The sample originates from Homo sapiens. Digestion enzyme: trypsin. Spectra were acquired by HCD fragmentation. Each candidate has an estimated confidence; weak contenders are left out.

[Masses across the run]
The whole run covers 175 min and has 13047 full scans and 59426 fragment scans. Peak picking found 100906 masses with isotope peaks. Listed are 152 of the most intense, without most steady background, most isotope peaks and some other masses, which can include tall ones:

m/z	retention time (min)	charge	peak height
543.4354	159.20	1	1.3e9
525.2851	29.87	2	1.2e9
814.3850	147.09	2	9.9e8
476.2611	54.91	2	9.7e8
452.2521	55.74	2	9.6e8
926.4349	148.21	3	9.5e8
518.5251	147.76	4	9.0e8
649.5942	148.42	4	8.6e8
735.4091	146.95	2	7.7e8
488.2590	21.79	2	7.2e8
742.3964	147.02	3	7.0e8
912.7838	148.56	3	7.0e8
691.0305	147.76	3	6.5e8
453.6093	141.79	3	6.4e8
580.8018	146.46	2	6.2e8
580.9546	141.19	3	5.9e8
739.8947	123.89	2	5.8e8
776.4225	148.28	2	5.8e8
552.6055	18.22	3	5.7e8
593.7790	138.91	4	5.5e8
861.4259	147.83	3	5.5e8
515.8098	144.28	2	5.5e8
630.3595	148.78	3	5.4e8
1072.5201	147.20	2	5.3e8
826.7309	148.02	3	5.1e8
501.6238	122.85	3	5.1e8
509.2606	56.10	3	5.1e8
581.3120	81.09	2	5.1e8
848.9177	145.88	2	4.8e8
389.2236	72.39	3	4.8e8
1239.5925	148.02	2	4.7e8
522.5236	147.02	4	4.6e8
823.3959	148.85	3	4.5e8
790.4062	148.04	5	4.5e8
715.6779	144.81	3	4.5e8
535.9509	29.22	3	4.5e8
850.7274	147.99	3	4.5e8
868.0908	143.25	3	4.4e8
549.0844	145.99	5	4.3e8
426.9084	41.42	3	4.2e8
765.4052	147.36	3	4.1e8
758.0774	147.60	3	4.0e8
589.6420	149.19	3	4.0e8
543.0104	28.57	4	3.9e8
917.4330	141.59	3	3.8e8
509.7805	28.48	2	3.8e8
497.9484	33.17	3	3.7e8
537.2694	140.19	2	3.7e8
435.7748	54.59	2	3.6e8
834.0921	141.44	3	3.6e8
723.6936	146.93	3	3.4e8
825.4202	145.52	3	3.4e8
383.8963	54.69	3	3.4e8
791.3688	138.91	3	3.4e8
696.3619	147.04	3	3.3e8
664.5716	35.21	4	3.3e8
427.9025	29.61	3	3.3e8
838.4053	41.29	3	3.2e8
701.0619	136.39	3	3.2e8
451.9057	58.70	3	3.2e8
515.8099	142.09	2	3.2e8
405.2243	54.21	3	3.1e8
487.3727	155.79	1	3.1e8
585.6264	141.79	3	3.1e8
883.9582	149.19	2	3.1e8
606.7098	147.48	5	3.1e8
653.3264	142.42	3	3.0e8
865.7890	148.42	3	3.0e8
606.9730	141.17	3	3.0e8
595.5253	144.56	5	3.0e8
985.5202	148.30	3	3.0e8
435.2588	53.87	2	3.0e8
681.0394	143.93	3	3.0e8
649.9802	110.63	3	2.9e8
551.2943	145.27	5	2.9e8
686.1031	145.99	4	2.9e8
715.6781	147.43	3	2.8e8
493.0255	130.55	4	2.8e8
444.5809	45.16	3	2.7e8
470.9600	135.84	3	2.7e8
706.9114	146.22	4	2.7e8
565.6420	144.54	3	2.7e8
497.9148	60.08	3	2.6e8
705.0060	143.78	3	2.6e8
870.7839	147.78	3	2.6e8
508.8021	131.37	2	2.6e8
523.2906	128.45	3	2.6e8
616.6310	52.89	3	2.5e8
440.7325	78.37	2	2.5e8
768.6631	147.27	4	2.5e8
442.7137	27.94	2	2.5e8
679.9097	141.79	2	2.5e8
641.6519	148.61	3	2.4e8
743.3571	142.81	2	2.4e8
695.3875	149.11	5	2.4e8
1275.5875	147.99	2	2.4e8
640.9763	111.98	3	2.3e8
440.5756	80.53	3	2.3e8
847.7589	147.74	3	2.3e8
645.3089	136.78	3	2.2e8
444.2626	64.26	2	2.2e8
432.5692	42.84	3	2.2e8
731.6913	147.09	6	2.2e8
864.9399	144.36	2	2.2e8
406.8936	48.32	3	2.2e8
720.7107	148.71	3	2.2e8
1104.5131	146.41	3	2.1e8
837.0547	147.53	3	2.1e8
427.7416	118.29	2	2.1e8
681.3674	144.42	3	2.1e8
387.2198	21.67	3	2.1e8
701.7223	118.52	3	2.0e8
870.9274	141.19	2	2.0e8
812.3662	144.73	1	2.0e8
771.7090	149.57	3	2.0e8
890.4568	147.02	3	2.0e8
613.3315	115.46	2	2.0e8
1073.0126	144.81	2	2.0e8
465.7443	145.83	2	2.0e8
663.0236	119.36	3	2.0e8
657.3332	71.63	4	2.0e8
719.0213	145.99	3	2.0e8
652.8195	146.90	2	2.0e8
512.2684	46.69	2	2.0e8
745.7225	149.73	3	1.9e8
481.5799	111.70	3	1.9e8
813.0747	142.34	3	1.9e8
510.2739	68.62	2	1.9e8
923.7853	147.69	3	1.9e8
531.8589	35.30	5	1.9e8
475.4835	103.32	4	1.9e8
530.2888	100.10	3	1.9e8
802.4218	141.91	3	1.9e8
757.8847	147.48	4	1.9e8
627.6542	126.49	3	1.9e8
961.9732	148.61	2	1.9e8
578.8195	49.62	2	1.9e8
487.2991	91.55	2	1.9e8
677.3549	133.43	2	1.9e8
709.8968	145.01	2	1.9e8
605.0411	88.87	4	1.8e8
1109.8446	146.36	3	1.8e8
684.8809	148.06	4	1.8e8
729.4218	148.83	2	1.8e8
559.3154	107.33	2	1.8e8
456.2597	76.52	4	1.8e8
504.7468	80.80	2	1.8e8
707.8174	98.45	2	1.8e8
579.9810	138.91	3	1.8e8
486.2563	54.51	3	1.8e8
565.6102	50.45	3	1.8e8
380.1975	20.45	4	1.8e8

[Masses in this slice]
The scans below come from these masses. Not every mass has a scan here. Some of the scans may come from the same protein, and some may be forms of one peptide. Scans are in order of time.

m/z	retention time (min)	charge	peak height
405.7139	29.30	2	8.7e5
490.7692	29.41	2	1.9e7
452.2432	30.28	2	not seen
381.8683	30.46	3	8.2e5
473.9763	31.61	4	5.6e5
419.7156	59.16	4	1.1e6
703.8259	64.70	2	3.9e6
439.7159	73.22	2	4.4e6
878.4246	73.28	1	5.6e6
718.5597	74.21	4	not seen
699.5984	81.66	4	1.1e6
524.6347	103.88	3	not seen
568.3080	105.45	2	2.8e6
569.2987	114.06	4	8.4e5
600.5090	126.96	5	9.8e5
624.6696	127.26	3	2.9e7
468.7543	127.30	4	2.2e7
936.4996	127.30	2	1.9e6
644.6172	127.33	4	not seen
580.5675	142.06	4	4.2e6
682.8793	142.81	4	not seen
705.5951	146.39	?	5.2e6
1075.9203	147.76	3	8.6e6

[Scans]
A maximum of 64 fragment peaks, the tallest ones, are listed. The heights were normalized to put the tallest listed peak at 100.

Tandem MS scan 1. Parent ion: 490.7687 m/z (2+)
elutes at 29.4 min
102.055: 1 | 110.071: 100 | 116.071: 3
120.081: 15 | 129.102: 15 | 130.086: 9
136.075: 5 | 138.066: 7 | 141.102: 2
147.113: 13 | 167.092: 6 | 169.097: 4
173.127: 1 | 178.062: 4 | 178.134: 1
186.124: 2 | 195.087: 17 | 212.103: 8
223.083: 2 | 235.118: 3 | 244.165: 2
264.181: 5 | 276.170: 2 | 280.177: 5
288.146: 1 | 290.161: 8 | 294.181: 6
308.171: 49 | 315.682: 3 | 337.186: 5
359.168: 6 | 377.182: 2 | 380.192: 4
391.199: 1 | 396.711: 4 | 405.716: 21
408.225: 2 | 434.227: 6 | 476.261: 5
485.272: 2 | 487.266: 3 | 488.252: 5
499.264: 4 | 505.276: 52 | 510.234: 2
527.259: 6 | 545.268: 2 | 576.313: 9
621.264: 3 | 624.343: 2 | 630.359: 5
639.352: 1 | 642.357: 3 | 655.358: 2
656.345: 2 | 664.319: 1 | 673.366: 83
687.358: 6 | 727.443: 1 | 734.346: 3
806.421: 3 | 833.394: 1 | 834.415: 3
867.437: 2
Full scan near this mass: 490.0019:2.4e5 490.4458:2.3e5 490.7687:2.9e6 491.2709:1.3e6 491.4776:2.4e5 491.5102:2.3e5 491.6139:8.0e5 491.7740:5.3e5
Best hit: IGHPAPNFK
Certainty: confident, 99%
Interpreted peaks: 147.113 = y1 | 294.181 = y2 | 408.225 = y3 | 505.276 = y4 | 576.313 = y5 | 673.366 = y6 | 337.186 = y6++ | 405.716 = y7++ | 434.227 = y8++ | 308.171 = b3 | 476.261 = b5 | 687.358 = b7 | 129.102 = y1-H2O | 130.086 = y1-NH3 | 276.170 = y2-H2O | 391.199 = y3-NH3 | 487.266 = y4-H2O | 488.252 = y4-NH3 | 656.345 = y6-NH3 | 290.161 = b3-H2O | 280.177 = a3 | 141.102 = internal PA-CO | 167.092 = internal GH-CO | 169.097 = internal PA | 195.087 = internal GH | 212.103 = internal PN | 235.118 = internal HP | 359.168 = internal PNF | 380.192 = internal PAPN | 527.259 = internal PAPNF | 110.071 = immonium H | 120.081 = immonium F

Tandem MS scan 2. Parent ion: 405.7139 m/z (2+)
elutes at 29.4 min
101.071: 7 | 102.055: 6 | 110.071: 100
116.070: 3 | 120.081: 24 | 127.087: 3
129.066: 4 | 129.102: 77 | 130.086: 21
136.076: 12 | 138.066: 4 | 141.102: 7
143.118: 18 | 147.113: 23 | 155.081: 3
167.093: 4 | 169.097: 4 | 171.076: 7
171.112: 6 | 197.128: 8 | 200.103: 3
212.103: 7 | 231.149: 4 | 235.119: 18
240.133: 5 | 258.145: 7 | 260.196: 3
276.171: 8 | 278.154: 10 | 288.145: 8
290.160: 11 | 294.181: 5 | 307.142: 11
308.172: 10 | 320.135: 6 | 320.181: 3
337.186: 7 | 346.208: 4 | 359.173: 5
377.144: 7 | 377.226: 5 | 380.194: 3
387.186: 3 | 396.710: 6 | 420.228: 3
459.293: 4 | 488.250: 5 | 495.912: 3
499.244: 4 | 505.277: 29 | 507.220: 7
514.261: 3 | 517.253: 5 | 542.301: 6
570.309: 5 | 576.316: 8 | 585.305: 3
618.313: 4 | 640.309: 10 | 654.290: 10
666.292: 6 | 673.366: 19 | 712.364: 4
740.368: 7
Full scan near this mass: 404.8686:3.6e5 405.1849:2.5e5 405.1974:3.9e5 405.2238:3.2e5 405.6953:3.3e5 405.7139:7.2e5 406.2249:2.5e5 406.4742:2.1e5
Compared with scan 1, this peptide measures about 170.11 Da lighter. The peaks in common include scan 1's y1, y2, y4, y5, y6 and y6++. Moved by the same mass: that scan's b7 to 517.253 (b5 here).
Best hit: HPAPNFK
Certainty: confident, 99%
Interpreted peaks: 147.113 = y1 | 294.181 = y2 | 505.277 = y4 | 576.316 = y5 | 673.366 = y6 | 337.186 = y6++ | 235.119 = b2 | 517.253 = b5 | 129.102 = y1-H2O | 130.086 = y1-NH3 | 276.171 = y2-H2O | 488.250 = y4-NH3 | 288.145 = b3-H2O | 499.244 = b5-H2O | 396.710 = precursor-H2O++ | 141.102 = internal PA-CO | 169.097 = internal PA | 212.103 = internal PN | 359.173 = internal PNF | 380.194 = internal PAPN | 110.071 = immonium H | 120.081 = immonium F

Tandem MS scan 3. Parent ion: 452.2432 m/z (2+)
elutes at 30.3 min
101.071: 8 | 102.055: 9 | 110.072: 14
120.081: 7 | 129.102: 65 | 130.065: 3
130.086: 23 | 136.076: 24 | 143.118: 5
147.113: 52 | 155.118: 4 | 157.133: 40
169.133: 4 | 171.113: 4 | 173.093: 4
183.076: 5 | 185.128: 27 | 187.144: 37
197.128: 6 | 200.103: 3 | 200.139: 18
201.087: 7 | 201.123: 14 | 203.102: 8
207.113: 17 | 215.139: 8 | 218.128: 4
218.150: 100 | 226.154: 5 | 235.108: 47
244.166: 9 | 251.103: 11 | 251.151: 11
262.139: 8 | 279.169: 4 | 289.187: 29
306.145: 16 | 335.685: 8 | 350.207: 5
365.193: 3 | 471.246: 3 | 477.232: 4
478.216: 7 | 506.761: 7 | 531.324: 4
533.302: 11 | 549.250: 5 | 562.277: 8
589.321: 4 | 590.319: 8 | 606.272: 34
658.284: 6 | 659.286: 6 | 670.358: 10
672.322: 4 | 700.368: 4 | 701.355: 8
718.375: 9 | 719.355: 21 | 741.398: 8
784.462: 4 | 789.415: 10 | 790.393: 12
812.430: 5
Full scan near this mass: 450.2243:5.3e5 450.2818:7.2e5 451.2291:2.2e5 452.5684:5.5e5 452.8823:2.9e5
Best hit: LAIGASEDK
Certainty: confident, 99%
Interpreted peaks: 147.113 = y1 | 262.139 = y2 | 478.216 = y4 | 549.250 = y5 | 606.272 = y6 | 719.355 = y7 | 790.393 = y8 | 185.128 = b2 | 129.102 = y1-H2O | 130.086 = y1-NH3 | 157.133 = a2 | 102.055 = immonium E

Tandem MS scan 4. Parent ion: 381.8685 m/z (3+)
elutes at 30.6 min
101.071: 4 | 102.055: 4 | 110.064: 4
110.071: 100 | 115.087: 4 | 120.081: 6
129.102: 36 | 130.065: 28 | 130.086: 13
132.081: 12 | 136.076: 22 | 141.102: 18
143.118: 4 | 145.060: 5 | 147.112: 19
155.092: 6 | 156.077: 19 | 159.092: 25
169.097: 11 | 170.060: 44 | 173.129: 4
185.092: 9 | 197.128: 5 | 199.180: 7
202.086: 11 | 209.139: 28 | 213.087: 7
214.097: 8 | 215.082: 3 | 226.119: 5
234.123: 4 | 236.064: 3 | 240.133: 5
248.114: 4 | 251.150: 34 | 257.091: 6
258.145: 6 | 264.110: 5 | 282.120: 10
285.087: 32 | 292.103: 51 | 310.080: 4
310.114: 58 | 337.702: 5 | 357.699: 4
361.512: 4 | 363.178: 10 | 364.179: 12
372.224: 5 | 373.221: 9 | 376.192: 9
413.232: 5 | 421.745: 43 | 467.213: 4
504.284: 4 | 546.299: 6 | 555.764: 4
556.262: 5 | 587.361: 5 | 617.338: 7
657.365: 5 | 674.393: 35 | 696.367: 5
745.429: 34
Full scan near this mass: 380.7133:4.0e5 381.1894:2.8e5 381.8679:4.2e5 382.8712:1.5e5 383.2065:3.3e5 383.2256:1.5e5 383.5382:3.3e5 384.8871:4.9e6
Best hit: WDPASGRVQK
Certainty: confident, 99%
Interpreted peaks: 147.112 = y1 | 587.361 = y5 | 674.393 = y6 | 337.702 = y6++ | 745.429 = y7 | 373.221 = y7++ | 421.745 = y8++ | 129.102 = y1-H2O | 130.086 = y1-NH3 | 258.145 = y2-NH3 | 657.365 = y6-NH3 | 413.232 = y8-NH3++ | 376.192 = precursor-NH3+++ | 101.071 = immonium Q | 159.092 = immonium W

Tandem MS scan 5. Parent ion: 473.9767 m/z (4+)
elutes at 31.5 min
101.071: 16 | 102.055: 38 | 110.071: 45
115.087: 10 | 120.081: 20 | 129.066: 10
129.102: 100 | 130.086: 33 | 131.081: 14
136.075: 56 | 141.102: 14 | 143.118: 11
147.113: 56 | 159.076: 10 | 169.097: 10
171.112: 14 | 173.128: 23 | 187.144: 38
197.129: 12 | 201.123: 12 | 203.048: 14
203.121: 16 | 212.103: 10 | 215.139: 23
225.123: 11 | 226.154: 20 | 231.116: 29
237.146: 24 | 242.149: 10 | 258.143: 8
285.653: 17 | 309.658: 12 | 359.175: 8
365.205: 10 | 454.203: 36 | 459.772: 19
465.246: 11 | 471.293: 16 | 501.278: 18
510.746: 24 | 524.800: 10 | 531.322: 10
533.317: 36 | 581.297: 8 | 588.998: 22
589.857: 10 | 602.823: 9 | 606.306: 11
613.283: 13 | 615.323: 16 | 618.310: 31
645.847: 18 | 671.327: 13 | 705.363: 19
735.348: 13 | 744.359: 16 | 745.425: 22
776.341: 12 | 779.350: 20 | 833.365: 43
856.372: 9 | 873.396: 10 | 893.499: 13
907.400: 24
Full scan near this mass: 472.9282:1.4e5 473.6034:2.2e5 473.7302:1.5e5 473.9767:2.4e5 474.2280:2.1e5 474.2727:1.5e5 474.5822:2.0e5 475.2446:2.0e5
Best hit: SGRSLNEELGDEDSEKK
Certainty: confident, 99%
Interpreted peaks: 147.113 = y1 | 606.306 = y5 | 735.348 = y6 | 907.400 = y8 | 454.203 = y8++ | 510.746 = y9++ | 501.278 = b5 | 615.323 = b6 | 744.359 = b7 | 873.396 = b8 | 129.102 = y1-H2O | 130.086 = y1-NH3 | 359.175 = y6-H2O++ | 833.365 = y7-NH3 | 856.372 = b8-NH3 | 102.055 = immonium E

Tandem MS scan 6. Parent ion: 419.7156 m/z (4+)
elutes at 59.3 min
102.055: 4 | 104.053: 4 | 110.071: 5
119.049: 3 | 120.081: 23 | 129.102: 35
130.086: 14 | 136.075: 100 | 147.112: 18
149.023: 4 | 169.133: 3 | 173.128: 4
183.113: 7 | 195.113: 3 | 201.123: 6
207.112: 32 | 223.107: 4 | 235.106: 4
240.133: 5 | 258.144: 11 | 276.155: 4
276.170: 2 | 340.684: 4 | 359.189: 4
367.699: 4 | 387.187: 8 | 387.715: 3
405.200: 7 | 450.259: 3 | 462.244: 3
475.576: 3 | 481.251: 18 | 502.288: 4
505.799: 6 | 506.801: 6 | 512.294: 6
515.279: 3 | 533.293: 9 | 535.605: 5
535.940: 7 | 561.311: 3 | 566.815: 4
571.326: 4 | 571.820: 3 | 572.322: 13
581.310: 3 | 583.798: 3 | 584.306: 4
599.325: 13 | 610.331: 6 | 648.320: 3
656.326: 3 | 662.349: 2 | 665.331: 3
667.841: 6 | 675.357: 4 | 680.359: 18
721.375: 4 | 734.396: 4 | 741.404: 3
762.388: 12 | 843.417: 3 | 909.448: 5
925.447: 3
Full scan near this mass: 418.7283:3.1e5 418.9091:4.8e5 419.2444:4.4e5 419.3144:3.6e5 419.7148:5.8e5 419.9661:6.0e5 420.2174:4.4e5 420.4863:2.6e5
Best hit: AYARIGNSYFKEEK
Certainty: confident, 99%
Interpreted peaks: 147.112 = y1 | 276.155 = y2 | 405.200 = y3 | 533.293 = y4 | 680.359 = y5 | 340.684 = y5++ | 843.417 = y6 | 721.375 = y12++ | 481.251 = y12+++ | 535.605 = y13+++ | 235.106 = b2 | 462.244 = b4 | 129.102 = y1-H2O | 130.086 = y1-NH3 | 258.144 = y2-H2O | 387.187 = y3-H2O | 515.279 = y4-H2O | 662.349 = y5-H2O | 207.112 = a2 | 276.170 = internal FK | 102.055 = immonium E | 120.081 = immonium F | 136.075 = immonium Y | 535.940 = y13+++ 13C

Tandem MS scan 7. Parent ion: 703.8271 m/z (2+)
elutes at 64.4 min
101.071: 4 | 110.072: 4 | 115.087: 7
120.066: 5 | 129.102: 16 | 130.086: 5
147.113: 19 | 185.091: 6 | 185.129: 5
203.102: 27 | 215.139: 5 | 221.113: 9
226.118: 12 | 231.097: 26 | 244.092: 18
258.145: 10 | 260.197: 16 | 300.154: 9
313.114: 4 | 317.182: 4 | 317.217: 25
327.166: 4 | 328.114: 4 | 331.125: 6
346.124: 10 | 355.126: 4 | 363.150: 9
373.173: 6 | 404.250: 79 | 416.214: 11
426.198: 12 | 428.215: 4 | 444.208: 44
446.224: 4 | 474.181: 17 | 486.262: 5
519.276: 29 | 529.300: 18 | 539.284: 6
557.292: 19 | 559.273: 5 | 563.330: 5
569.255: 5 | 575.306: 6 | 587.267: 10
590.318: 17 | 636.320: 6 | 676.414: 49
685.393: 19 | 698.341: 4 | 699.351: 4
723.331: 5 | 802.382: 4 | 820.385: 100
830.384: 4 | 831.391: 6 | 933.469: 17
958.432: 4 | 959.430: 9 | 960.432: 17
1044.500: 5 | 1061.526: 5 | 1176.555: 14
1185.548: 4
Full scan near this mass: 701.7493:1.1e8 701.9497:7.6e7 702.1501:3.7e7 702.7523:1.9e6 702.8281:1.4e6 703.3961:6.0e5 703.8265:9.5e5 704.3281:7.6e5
Best hit: unidentified

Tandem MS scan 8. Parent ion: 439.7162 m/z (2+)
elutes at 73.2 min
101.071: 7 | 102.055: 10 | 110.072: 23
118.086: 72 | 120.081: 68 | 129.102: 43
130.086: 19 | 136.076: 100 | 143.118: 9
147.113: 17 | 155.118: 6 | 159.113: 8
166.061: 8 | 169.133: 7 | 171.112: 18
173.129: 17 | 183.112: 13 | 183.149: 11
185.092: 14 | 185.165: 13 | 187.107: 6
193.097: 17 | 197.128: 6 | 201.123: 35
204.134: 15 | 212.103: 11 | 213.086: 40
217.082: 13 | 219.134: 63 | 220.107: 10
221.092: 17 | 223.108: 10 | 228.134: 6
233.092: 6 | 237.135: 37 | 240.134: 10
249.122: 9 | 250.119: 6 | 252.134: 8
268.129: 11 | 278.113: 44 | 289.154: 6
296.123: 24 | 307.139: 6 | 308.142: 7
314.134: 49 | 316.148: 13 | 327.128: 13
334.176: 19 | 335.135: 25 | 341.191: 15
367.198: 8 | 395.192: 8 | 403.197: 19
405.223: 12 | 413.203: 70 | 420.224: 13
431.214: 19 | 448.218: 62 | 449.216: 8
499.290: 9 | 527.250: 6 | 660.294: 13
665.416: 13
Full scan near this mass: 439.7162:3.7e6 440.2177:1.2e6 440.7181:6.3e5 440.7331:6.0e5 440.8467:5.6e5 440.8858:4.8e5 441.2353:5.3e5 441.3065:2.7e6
Best hit: IGYNPDTV
Certainty: probable, 95%
Interpreted peaks: 118.086 = y1 | 219.134 = y2 | 431.214 = y4 | 171.112 = b2 | 334.176 = b3 | 448.218 = b4 | 660.294 = b6 | 201.123 = y2-H2O | 316.148 = y3-H2O | 413.203 = y4-H2O | 527.250 = y5-H2O | 143.118 = a2 | 420.224 = a4 | 296.123 = internal PDT-H2O | 314.134 = internal PDT | 327.128 = internal NPD | 335.135 = internal GYN | 136.076 = immonium Y

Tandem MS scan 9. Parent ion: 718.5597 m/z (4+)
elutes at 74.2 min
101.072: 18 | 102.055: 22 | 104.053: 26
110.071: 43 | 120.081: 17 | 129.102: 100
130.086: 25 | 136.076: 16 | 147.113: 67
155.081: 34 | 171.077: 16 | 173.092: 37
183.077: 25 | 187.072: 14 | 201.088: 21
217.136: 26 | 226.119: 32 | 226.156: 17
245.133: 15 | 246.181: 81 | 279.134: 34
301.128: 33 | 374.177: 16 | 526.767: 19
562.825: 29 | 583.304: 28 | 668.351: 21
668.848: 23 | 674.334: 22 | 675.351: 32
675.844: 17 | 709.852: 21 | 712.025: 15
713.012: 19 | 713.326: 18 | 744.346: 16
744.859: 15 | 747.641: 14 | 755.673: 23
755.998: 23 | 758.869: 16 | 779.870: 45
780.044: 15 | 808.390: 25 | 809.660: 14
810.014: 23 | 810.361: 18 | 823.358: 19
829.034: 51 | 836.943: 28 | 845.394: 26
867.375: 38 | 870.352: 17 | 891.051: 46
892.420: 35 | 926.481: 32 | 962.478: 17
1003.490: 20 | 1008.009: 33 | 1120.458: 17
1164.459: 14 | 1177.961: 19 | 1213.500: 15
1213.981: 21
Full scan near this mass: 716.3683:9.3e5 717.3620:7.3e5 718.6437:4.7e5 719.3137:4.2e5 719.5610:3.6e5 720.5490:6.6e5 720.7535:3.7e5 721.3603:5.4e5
Best hit: EAADGYQRC[Carbamidomethyl]MMAQYNRHDSPEDVK
Certainty: probable, 90%
Interpreted peaks: 147.113 = y1 | 246.181 = y2 | 674.334 = y6 | 744.346 = y12++ | 779.870 = y13++ | 845.394 = y14++ | 755.673 = y18+++ | 810.014 = y19+++ | 829.034 = y20+++ | 867.375 = y21+++ | 891.051 = y22+++ | 201.088 = b2 | 129.102 = y1-H2O | 130.086 = y1-NH3 | 183.077 = b2-H2O | 1164.459 = b10-H2O | 102.055 = a1 | 173.092 = a2 | 101.072 = immonium Q | 104.053 = immonium M | 110.071 = immonium H | 136.076 = immonium Y

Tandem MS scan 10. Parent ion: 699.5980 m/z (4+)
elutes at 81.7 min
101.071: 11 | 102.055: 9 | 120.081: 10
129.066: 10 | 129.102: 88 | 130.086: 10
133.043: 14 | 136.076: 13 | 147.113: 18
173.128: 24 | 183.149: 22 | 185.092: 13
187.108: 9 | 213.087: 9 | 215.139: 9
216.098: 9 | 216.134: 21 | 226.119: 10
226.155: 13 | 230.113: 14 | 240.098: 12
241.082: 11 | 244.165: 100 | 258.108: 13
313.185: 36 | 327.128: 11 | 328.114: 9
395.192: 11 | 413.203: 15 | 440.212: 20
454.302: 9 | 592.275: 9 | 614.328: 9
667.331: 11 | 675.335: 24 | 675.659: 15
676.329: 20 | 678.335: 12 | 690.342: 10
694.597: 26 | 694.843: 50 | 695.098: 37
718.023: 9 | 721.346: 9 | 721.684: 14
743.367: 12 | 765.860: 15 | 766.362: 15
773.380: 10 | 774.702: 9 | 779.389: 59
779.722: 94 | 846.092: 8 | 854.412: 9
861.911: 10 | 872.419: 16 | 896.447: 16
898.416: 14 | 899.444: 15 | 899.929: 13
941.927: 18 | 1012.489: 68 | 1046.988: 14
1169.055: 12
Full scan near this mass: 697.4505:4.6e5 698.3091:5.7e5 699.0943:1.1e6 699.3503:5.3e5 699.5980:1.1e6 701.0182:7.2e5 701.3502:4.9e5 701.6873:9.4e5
Best hit: unknown

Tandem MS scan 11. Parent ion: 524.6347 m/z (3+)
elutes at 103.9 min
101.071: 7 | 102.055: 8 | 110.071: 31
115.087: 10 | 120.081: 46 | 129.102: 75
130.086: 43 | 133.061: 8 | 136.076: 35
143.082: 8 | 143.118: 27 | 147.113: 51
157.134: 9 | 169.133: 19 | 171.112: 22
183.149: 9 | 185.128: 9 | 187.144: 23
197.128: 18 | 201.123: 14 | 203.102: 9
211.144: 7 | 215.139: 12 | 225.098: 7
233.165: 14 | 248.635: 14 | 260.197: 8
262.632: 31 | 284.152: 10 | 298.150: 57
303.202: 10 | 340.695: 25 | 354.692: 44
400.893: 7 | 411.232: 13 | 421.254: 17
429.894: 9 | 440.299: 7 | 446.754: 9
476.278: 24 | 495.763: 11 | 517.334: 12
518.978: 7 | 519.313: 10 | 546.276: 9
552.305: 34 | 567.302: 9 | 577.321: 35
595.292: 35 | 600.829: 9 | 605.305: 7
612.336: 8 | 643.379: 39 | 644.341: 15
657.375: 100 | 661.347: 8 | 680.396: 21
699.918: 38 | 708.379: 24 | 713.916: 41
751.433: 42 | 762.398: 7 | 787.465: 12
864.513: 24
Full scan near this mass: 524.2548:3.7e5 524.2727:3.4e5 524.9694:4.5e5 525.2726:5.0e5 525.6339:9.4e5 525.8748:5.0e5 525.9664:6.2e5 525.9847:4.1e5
Best hit: TREHALLAYTLGVK
Certainty: confident, 99%
Interpreted peaks: 147.113 = y1 | 303.202 = y3 | 517.334 = y5 | 680.396 = y6 | 751.433 = y7 | 864.513 = y8 | 262.632 = b4++ | 595.292 = b5 | 298.150 = b5++ | 708.379 = b6 | 354.692 = b6++ | 411.232 = b7++ | 446.754 = b8++ | 129.102 = y1-H2O | 130.086 = y1-NH3 | 567.302 = a5 | 102.055 = immonium E | 110.071 = immonium H | 136.076 = immonium Y

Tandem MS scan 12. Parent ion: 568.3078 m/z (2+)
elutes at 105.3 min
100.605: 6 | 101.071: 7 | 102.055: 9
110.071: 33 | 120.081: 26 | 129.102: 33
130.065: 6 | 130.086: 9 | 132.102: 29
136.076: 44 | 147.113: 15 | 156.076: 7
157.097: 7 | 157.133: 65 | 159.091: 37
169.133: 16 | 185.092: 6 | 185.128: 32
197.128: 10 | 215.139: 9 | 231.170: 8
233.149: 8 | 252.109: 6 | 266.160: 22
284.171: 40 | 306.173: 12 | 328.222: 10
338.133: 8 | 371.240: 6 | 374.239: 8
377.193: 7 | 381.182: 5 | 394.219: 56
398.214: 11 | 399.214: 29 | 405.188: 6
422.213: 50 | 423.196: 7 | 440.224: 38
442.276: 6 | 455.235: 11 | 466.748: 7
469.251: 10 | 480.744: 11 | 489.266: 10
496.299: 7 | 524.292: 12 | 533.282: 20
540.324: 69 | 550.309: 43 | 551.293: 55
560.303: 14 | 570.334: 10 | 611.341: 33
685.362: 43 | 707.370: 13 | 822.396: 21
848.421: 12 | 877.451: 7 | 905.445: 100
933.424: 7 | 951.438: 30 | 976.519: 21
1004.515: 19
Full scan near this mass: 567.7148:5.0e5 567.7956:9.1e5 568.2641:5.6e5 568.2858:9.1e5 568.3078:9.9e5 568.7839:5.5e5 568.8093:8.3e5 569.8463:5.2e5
Best hit: RTIAQDYGVL
Certainty: confident, 99%
Interpreted peaks: 132.102 = y1 | 231.170 = y2 | 371.240 = b3 | 442.276 = b4 | 570.334 = b5 | 685.362 = b6 | 848.421 = b7 | 905.445 = b8 | 1004.515 = b9 | 877.451 = a8 | 976.519 = a9 | 101.071 = immonium Q | 136.076 = immonium Y

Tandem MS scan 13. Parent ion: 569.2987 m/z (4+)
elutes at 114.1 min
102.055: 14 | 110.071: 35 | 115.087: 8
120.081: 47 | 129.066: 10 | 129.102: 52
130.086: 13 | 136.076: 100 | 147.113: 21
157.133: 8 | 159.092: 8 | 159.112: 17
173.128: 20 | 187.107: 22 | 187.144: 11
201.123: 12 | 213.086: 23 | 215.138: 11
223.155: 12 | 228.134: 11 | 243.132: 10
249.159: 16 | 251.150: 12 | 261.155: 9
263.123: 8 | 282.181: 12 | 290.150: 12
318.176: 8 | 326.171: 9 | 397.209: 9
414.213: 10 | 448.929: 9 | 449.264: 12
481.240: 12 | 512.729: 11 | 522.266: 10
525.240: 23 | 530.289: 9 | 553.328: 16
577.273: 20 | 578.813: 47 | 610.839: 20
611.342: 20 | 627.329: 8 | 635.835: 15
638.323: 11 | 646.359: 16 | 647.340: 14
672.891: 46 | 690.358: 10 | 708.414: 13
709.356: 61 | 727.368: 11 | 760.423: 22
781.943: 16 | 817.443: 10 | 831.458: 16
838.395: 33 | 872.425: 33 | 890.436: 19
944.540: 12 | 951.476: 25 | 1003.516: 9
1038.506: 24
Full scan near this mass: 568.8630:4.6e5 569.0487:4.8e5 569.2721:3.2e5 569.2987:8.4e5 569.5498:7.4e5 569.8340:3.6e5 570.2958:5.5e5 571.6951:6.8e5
Best hit: EQERLAYINPDLALEEKNK via the M+1 peak
Certainty: confident, 99%
Interpreted peaks: 147.113 = y1 | 261.155 = y2 | 647.340 = y5 | 760.423 = y6 | 831.458 = y7 | 944.540 = y8 | 530.289 = y9++ | 578.813 = y10++ | 635.835 = y11++ | 727.368 = b6 | 890.436 = b7 | 1003.516 = b8 | 129.102 = y1-H2O | 130.086 = y1-NH3 | 525.240 = b4-H2O | 263.123 = b4-H2O++ | 638.323 = b5-H2O | 709.356 = b6-H2O | 872.425 = b7-H2O | 102.055 = a1 | 326.171 = internal PDL | 397.209 = internal PDLA | 136.076 = immonium Y

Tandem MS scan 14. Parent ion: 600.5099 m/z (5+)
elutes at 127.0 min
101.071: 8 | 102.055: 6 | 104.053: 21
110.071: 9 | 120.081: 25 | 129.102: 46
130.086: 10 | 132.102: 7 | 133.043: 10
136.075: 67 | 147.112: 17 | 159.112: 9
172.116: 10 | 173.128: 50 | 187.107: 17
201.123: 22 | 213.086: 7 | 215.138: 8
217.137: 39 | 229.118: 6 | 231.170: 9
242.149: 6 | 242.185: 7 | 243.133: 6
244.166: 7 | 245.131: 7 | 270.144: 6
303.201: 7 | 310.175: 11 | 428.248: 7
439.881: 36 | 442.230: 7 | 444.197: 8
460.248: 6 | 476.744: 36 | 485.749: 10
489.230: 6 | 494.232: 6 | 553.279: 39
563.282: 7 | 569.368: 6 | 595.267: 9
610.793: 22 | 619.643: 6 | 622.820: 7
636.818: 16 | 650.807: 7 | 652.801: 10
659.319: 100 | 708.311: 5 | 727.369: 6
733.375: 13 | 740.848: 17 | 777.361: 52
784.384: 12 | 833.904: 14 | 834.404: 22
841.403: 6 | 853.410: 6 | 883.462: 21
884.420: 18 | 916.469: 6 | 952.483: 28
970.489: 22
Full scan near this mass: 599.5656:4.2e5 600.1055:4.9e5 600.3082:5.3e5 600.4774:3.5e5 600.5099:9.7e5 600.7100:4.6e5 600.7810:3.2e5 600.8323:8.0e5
Best hit: LKPDTPYTITVSSLYPDGEGGRMTGRGK via the M+2 peak
Certainty: probable, 90%
Interpreted peaks: 147.112 = y1 | 460.248 = y9++ | 553.279 = y11++ | 610.793 = y12++ | 659.319 = y13++ | 439.881 = y13+++ | 740.848 = y14++ | 494.232 = y14+++ | 884.420 = y17++ | 242.185 = b2 | 916.469 = b8 | 129.102 = y1-H2O | 130.086 = y1-NH3 | 187.107 = y2-NH3 | 650.807 = y13-NH3++ | 442.230 = internal KPDT | 489.230 = internal LYPD | 102.055 = immonium E | 104.053 = immonium M | 136.075 = immonium Y

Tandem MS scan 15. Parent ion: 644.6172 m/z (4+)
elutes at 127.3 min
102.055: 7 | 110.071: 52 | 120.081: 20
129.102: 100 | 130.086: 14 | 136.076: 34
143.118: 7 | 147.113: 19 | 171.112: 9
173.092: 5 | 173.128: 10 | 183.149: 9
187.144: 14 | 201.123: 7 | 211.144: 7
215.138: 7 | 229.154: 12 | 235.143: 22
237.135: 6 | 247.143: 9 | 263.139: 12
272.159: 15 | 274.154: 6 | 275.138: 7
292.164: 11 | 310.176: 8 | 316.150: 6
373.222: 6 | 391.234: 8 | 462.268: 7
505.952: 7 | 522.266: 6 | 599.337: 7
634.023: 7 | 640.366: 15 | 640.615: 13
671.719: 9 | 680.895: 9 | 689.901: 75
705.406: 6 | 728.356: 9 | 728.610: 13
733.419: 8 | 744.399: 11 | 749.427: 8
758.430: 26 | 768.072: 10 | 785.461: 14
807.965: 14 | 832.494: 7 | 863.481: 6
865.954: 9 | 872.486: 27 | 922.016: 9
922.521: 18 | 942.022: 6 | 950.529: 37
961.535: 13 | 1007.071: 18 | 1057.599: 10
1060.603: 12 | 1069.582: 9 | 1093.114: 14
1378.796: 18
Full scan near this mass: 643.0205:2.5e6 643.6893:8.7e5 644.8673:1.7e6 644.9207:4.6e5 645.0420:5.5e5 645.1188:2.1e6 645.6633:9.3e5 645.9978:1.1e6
Best hit: KYVATLGVEVHPLVFHTNRGPIK
Certainty: confident, 99%
Interpreted peaks: 147.113 = y1 | 785.461 = y7 | 922.521 = y8 | 1069.582 = y9 | 1378.796 = y12 | 689.901 = y12++ | 758.430 = y13++ | 505.952 = y13+++ | 807.965 = y14++ | 872.486 = y15++ | 922.016 = y16++ | 950.529 = y17++ | 634.023 = y17+++ | 1007.071 = y18++ | 671.719 = y18+++ | 1057.599 = y19++ | 705.406 = y19+++ | 1093.114 = y20++ | 292.164 = b2 | 391.234 = b3 | 462.268 = b4 | 733.419 = b7 | 832.494 = b8 | 961.535 = b9 | 1060.603 = b10 | 599.337 = b11++ | 129.102 = y1-H2O | 130.086 = y1-NH3 | 680.895 = y12-H2O++ | 749.427 = y13-H2O++ | 863.481 = y15-H2O++ | 942.022 = y17-NH3++ | 274.154 = b2-H2O | 275.138 = b2-NH3 | 373.222 = b3-H2O | 640.366 = precursor-NH3++++ | 143.118 = internal VA-CO | 171.112 = internal VA | 173.092 = internal AT | 183.149 = internal PL-CO | 187.144 = internal TL-CO | 211.144 = internal PL | 215.138 = internal TL | 235.143 = internal YV-CO | 237.135 = internal VH | 247.143 = internal VF | 263.139 = internal YV | 272.159 = internal VAT | 102.055 = immonium E | 110.071 = immonium H | 120.081 = immonium F | 136.076 = immonium Y | 640.615 = precursor-NH3++++ 13C

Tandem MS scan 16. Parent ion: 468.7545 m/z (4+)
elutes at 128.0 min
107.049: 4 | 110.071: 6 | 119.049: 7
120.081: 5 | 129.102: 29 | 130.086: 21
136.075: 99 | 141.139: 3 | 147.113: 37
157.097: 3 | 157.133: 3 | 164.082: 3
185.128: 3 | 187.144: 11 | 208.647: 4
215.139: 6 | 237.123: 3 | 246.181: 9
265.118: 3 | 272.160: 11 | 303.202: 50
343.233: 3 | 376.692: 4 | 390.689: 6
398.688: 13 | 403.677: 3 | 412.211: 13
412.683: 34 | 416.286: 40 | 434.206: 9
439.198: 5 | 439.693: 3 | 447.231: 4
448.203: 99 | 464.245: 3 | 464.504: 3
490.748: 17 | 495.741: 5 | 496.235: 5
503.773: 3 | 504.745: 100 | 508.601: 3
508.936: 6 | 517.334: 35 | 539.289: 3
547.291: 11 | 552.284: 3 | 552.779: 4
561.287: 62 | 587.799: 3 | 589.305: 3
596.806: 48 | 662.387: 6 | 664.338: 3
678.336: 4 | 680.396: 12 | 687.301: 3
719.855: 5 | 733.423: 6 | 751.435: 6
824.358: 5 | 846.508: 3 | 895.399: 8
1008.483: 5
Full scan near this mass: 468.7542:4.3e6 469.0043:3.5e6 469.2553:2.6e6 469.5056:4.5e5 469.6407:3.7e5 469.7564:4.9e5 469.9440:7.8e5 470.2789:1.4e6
Against scan 11, this peptide measures about 300.11 Da heavier. The peaks in common include that scan's y1, y3, y5, y6 and y7. Moved by the same mass, divided by the ion's charge: that scan's b4++ to 412.683 (b7++ here), b5 to 895.399 (b8 here), b5++ to 448.203 (b8++ here), b6 to 1008.483 (b9 here), b6++ to 504.745 (b9++ here).
Best hit: N[Deamidated]GQTREHALLAYTLGVK
Certainty: probable, 95%
Interpreted peaks: 147.113 = y1 | 246.181 = y2 | 303.202 = y3 | 416.286 = y4 | 208.647 = y4++ | 517.334 = y5 | 680.396 = y6 | 751.435 = y7 | 687.301 = b6 | 824.358 = b7 | 412.683 = b7++ | 895.399 = b8 | 448.203 = b8++ | 1008.483 = b9 | 504.745 = b9++ | 561.287 = b10++ | 596.806 = b11++ | 678.336 = b12++ | 129.102 = y1-H2O | 130.086 = y1-NH3 | 662.387 = y6-H2O | 733.423 = y7-H2O | 846.508 = y8-H2O | 403.677 = b7-H2O++ | 439.198 = b8-H2O++ | 439.693 = b8-NH3++ | 495.741 = b9-H2O++ | 496.235 = b9-NH3++ | 552.284 = b10-H2O++ | 552.779 = b10-NH3++ | 587.799 = b11-H2O++ | 719.855 = b13-H2O++ | 157.097 = internal GV | 157.133 = internal AL-CO | 185.128 = internal AL | 187.144 = internal TL-CO | 215.139 = internal TL | 237.123 = internal YT-CO | 265.118 = internal YT | 272.160 = internal TLG | 110.071 = immonium H | 136.075 = immonium Y

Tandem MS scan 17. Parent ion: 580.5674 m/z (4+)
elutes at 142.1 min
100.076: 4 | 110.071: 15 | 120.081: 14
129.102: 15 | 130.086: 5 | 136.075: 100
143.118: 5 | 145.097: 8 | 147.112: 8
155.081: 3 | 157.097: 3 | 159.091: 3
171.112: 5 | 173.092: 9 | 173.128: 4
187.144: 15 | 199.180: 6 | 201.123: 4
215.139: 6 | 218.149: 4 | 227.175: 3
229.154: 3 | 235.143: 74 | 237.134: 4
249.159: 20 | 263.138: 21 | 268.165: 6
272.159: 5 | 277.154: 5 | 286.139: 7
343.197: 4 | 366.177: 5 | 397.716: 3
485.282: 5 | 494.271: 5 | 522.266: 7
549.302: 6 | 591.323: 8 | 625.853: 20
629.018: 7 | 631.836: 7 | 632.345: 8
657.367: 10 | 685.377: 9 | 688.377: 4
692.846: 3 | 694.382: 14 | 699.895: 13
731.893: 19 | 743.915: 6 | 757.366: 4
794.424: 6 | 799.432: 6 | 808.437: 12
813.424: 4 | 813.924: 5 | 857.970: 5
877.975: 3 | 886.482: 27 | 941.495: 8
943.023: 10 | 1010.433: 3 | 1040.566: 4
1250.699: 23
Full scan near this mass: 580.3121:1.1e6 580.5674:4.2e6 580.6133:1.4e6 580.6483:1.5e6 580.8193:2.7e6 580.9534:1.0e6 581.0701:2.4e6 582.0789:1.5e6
Best hit: YVATLGVEVHPLVFHTNRGPI
Certainty: confident, 99%
Interpreted peaks: 229.154 = y2 | 657.367 = y6 | 794.424 = y7 | 397.716 = y7++ | 941.495 = y8 | 1040.566 = y9 | 1250.699 = y11 | 625.853 = y11++ | 694.382 = y12++ | 743.915 = y13++ | 808.437 = y14++ | 857.970 = y15++ | 886.482 = y16++ | 591.323 = y16+++ | 943.023 = y17++ | 629.018 = y17+++ | 263.138 = b2 | 268.165 = y3-H2O | 685.377 = y12-H2O++ | 799.432 = y14-H2O++ | 877.975 = y16-NH3++ | 235.143 = a2 | 129.102 = internal GV-CO | 143.118 = internal VA-CO | 145.097 = internal AT-CO | 155.081 = internal GP | 157.097 = internal GV | 171.112 = internal VA | 173.092 = internal AT | 187.144 = internal TL-CO | 215.139 = internal TL | 237.134 = internal VH | 272.159 = internal VAT | 286.139 = internal GVE | 343.197 = internal ATLG | 366.177 = internal EVH | 110.071 = immonium H | 120.081 = immonium F | 136.075 = immonium Y

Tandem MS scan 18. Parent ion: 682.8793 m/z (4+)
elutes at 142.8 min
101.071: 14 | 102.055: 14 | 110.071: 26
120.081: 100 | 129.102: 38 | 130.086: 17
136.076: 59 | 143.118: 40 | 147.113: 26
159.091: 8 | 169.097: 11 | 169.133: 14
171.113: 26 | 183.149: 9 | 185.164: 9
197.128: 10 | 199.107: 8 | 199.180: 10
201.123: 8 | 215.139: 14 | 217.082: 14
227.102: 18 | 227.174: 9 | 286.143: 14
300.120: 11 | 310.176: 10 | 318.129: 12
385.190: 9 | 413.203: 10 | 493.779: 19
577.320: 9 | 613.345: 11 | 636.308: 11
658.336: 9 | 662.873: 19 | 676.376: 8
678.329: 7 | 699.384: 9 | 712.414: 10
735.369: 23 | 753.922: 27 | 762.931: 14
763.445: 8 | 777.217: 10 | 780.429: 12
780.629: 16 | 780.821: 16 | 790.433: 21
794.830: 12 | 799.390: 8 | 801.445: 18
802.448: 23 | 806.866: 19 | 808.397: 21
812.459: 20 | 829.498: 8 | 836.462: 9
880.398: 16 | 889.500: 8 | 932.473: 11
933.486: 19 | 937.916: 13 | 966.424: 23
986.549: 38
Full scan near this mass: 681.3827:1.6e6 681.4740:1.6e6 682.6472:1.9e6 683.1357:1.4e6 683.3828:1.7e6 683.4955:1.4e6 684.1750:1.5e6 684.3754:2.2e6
Best hit: GRVETGVLKPGMVVTFAPVNVTTEVK
Certainty: confident, 99%
Interpreted peaks: 147.113 = y1 | 577.320 = y5 | 676.376 = y6 | 790.433 = y7 | 889.500 = y8 | 986.549 = y9 | 493.779 = y9++ | 699.384 = b7 | 812.459 = b8 | 613.345 = b12++ | 662.873 = b13++ | 712.414 = b14++ | 762.931 = b15++ | 836.462 = b16++ | 129.102 = y1-H2O | 130.086 = y1-NH3 | 753.922 = b15-H2O++ | 385.190 = internal PGMV | 102.055 = immonium E | 120.081 = immonium F

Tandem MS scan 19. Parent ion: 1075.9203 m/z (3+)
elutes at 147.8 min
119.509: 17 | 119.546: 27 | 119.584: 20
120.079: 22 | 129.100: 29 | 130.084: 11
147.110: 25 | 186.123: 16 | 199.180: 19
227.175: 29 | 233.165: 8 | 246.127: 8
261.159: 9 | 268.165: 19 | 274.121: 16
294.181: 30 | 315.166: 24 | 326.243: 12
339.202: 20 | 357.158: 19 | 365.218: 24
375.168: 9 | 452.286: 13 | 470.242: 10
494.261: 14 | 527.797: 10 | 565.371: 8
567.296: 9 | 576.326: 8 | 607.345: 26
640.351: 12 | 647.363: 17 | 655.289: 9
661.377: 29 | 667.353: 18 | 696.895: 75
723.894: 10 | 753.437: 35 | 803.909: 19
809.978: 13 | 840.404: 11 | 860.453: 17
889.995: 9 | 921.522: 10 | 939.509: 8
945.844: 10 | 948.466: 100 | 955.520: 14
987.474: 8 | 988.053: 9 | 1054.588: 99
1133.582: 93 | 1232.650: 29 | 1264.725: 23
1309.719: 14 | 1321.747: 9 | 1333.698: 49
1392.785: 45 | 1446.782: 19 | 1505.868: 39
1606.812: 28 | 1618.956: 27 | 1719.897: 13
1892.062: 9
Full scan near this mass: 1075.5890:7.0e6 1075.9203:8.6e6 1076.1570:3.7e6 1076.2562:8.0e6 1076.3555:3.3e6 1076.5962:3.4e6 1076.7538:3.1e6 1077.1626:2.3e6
Best hit: ILVAEGTRDVPIGAIIC[Carbamidomethyl]ITVGKPEDIEAFK via the M+1 peak
Certainty: confident, 99%
Interpreted peaks: 147.110 = y1 | 294.181 = y2 | 365.218 = y3 | 494.261 = y4 | 607.345 = y5 | 948.466 = y8 | 1133.582 = y10 | 567.296 = y10++ | 1232.650 = y11 | 1333.698 = y12 | 667.353 = y12++ | 1446.782 = y13 | 723.894 = y13++ | 1606.812 = y14 | 803.909 = y14++ | 1719.897 = y15 | 860.453 = y15++ | 227.175 = b2 | 326.243 = b3 | 955.520 = b9 | 1054.588 = b10 | 527.797 = b10++ | 576.326 = b11++ | 1264.725 = b12 | 1321.747 = b13 | 661.377 = b13++ | 1392.785 = b14 | 696.895 = b14++ | 1505.868 = b15 | 753.437 = b15++ | 1618.956 = b16 | 809.978 = b16++ | 889.995 = b17++ | 1892.062 = b18 | 1309.719 = b25++ | 130.084 = y1-NH3 | 988.053 = b19-H2O++ | 199.180 = a2 | 186.123 = internal GK | 246.127 = internal IC[Carbamidomethyl]-CO | 268.165 = internal PIG | 274.121 = internal IC[Carbamidomethyl] | 339.202 = internal PIGA | 357.158 = internal C[Carbamidomethyl]IT-H2O | 375.168 = internal C[Carbamidomethyl]IT | 452.286 = internal PIGAI | 565.371 = internal PIGAII | 655.289 = internal PEDIEA | 120.079 = immonium F

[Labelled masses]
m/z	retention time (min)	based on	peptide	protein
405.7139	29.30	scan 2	HPAPNFK	PRDX1
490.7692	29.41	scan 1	IGHPAPNFK	PRDX1
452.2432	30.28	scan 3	LAIGASEDK	DLAT
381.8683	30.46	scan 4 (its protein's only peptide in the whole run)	WDPASGRVQK	COL12A1 (rests on one peptide)
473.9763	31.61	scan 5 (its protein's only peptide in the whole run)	SGRSLNEELGDEDSEKK	RGS12 (rests on one peptide)
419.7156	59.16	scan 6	AYARIGNSYFKEEK	STIP1
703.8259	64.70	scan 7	unknown	-
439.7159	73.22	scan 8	IGYNPDTV	EEF1A1 (or a close relative)
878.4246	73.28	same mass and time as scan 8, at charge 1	IGYNPDTV	EEF1A1 (or a close relative)
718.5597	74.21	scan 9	EAADGYQRC[Carbamidomethyl]MMAQYNRHDSPEDVK	STIP1
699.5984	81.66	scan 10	unknown	-
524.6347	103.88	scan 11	TREHALLAYTLGVK	EEF1A1 (or a close relative)
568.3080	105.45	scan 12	RTIAQDYGVL	PRDX1
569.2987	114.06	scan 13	EQERLAYINPDLALEEKNK via the M+1 peak	STIP1
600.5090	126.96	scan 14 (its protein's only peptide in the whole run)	LKPDTPYTITVSSLYPDGEGGRMTGRGK via the M+2 peak	COL12A1 (rests on one peptide)
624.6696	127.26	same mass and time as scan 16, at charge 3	N[Deamidated]GQTREHALLAYTLGVK	EEF1A1 (or a close relative)
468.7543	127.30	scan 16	N[Deamidated]GQTREHALLAYTLGVK	EEF1A1 (or a close relative)
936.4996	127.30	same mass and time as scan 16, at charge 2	N[Deamidated]GQTREHALLAYTLGVK	EEF1A1 (or a close relative)
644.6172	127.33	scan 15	KYVATLGVEVHPLVFHTNRGPIK	RAN
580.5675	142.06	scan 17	YVATLGVEVHPLVFHTNRGPI	RAN
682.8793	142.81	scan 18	GRVETGVLKPGMVVTFAPVNVTTEVK	EEF1A1 (or a close relative)
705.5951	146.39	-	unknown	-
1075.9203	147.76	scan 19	ILVAEGTRDVPIGAIIC[Carbamidomethyl]ITVGKPEDIEAFK via the M+1 peak	DLAT

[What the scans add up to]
- Scans 1, 2 and 12: 3 peptides of Peroxiredoxin-1 (PRDX1, Q06830). These scans cover residues 8-16 and 110-119 of its 199 residues.
- Scans 3 and 19: 2 peptides of Dihydrolipoyllysine-residue acetyltransferase component of pyruvate dehydrogenase complex, mitochondrial (DLAT, P10515). These scans cover residues 148-177 and 588-596 of its 647 residues.
- Scans 4 and 14: 2 peptides of Collagen alpha-1(XII) chain (COL12A1, Q99715). These scans cover residues 1773-1782 and 1813-1840 of its 3063 residues.
- Scans 6, 9 and 13: 3 peptides of Stress-induced-phosphoprotein 1 (STIP1, P31948). These scans cover residues 302-315, 348-366 and 463-486 of its 543 residues.
- Scans 8, 11, 16 and 18: 4 peptides of Elongation factor 1-alpha 1 (EEF1A1, P68104). These scans cover residues 130-146, 181-188 and 265-290 of its 462 residues. Each could also come from a close relative.
- Scans 15 and 17: 2 peptides of GTP-binding nuclear protein Ran (RAN, P62826). These scans cover residues 38-60 of its 216 residues.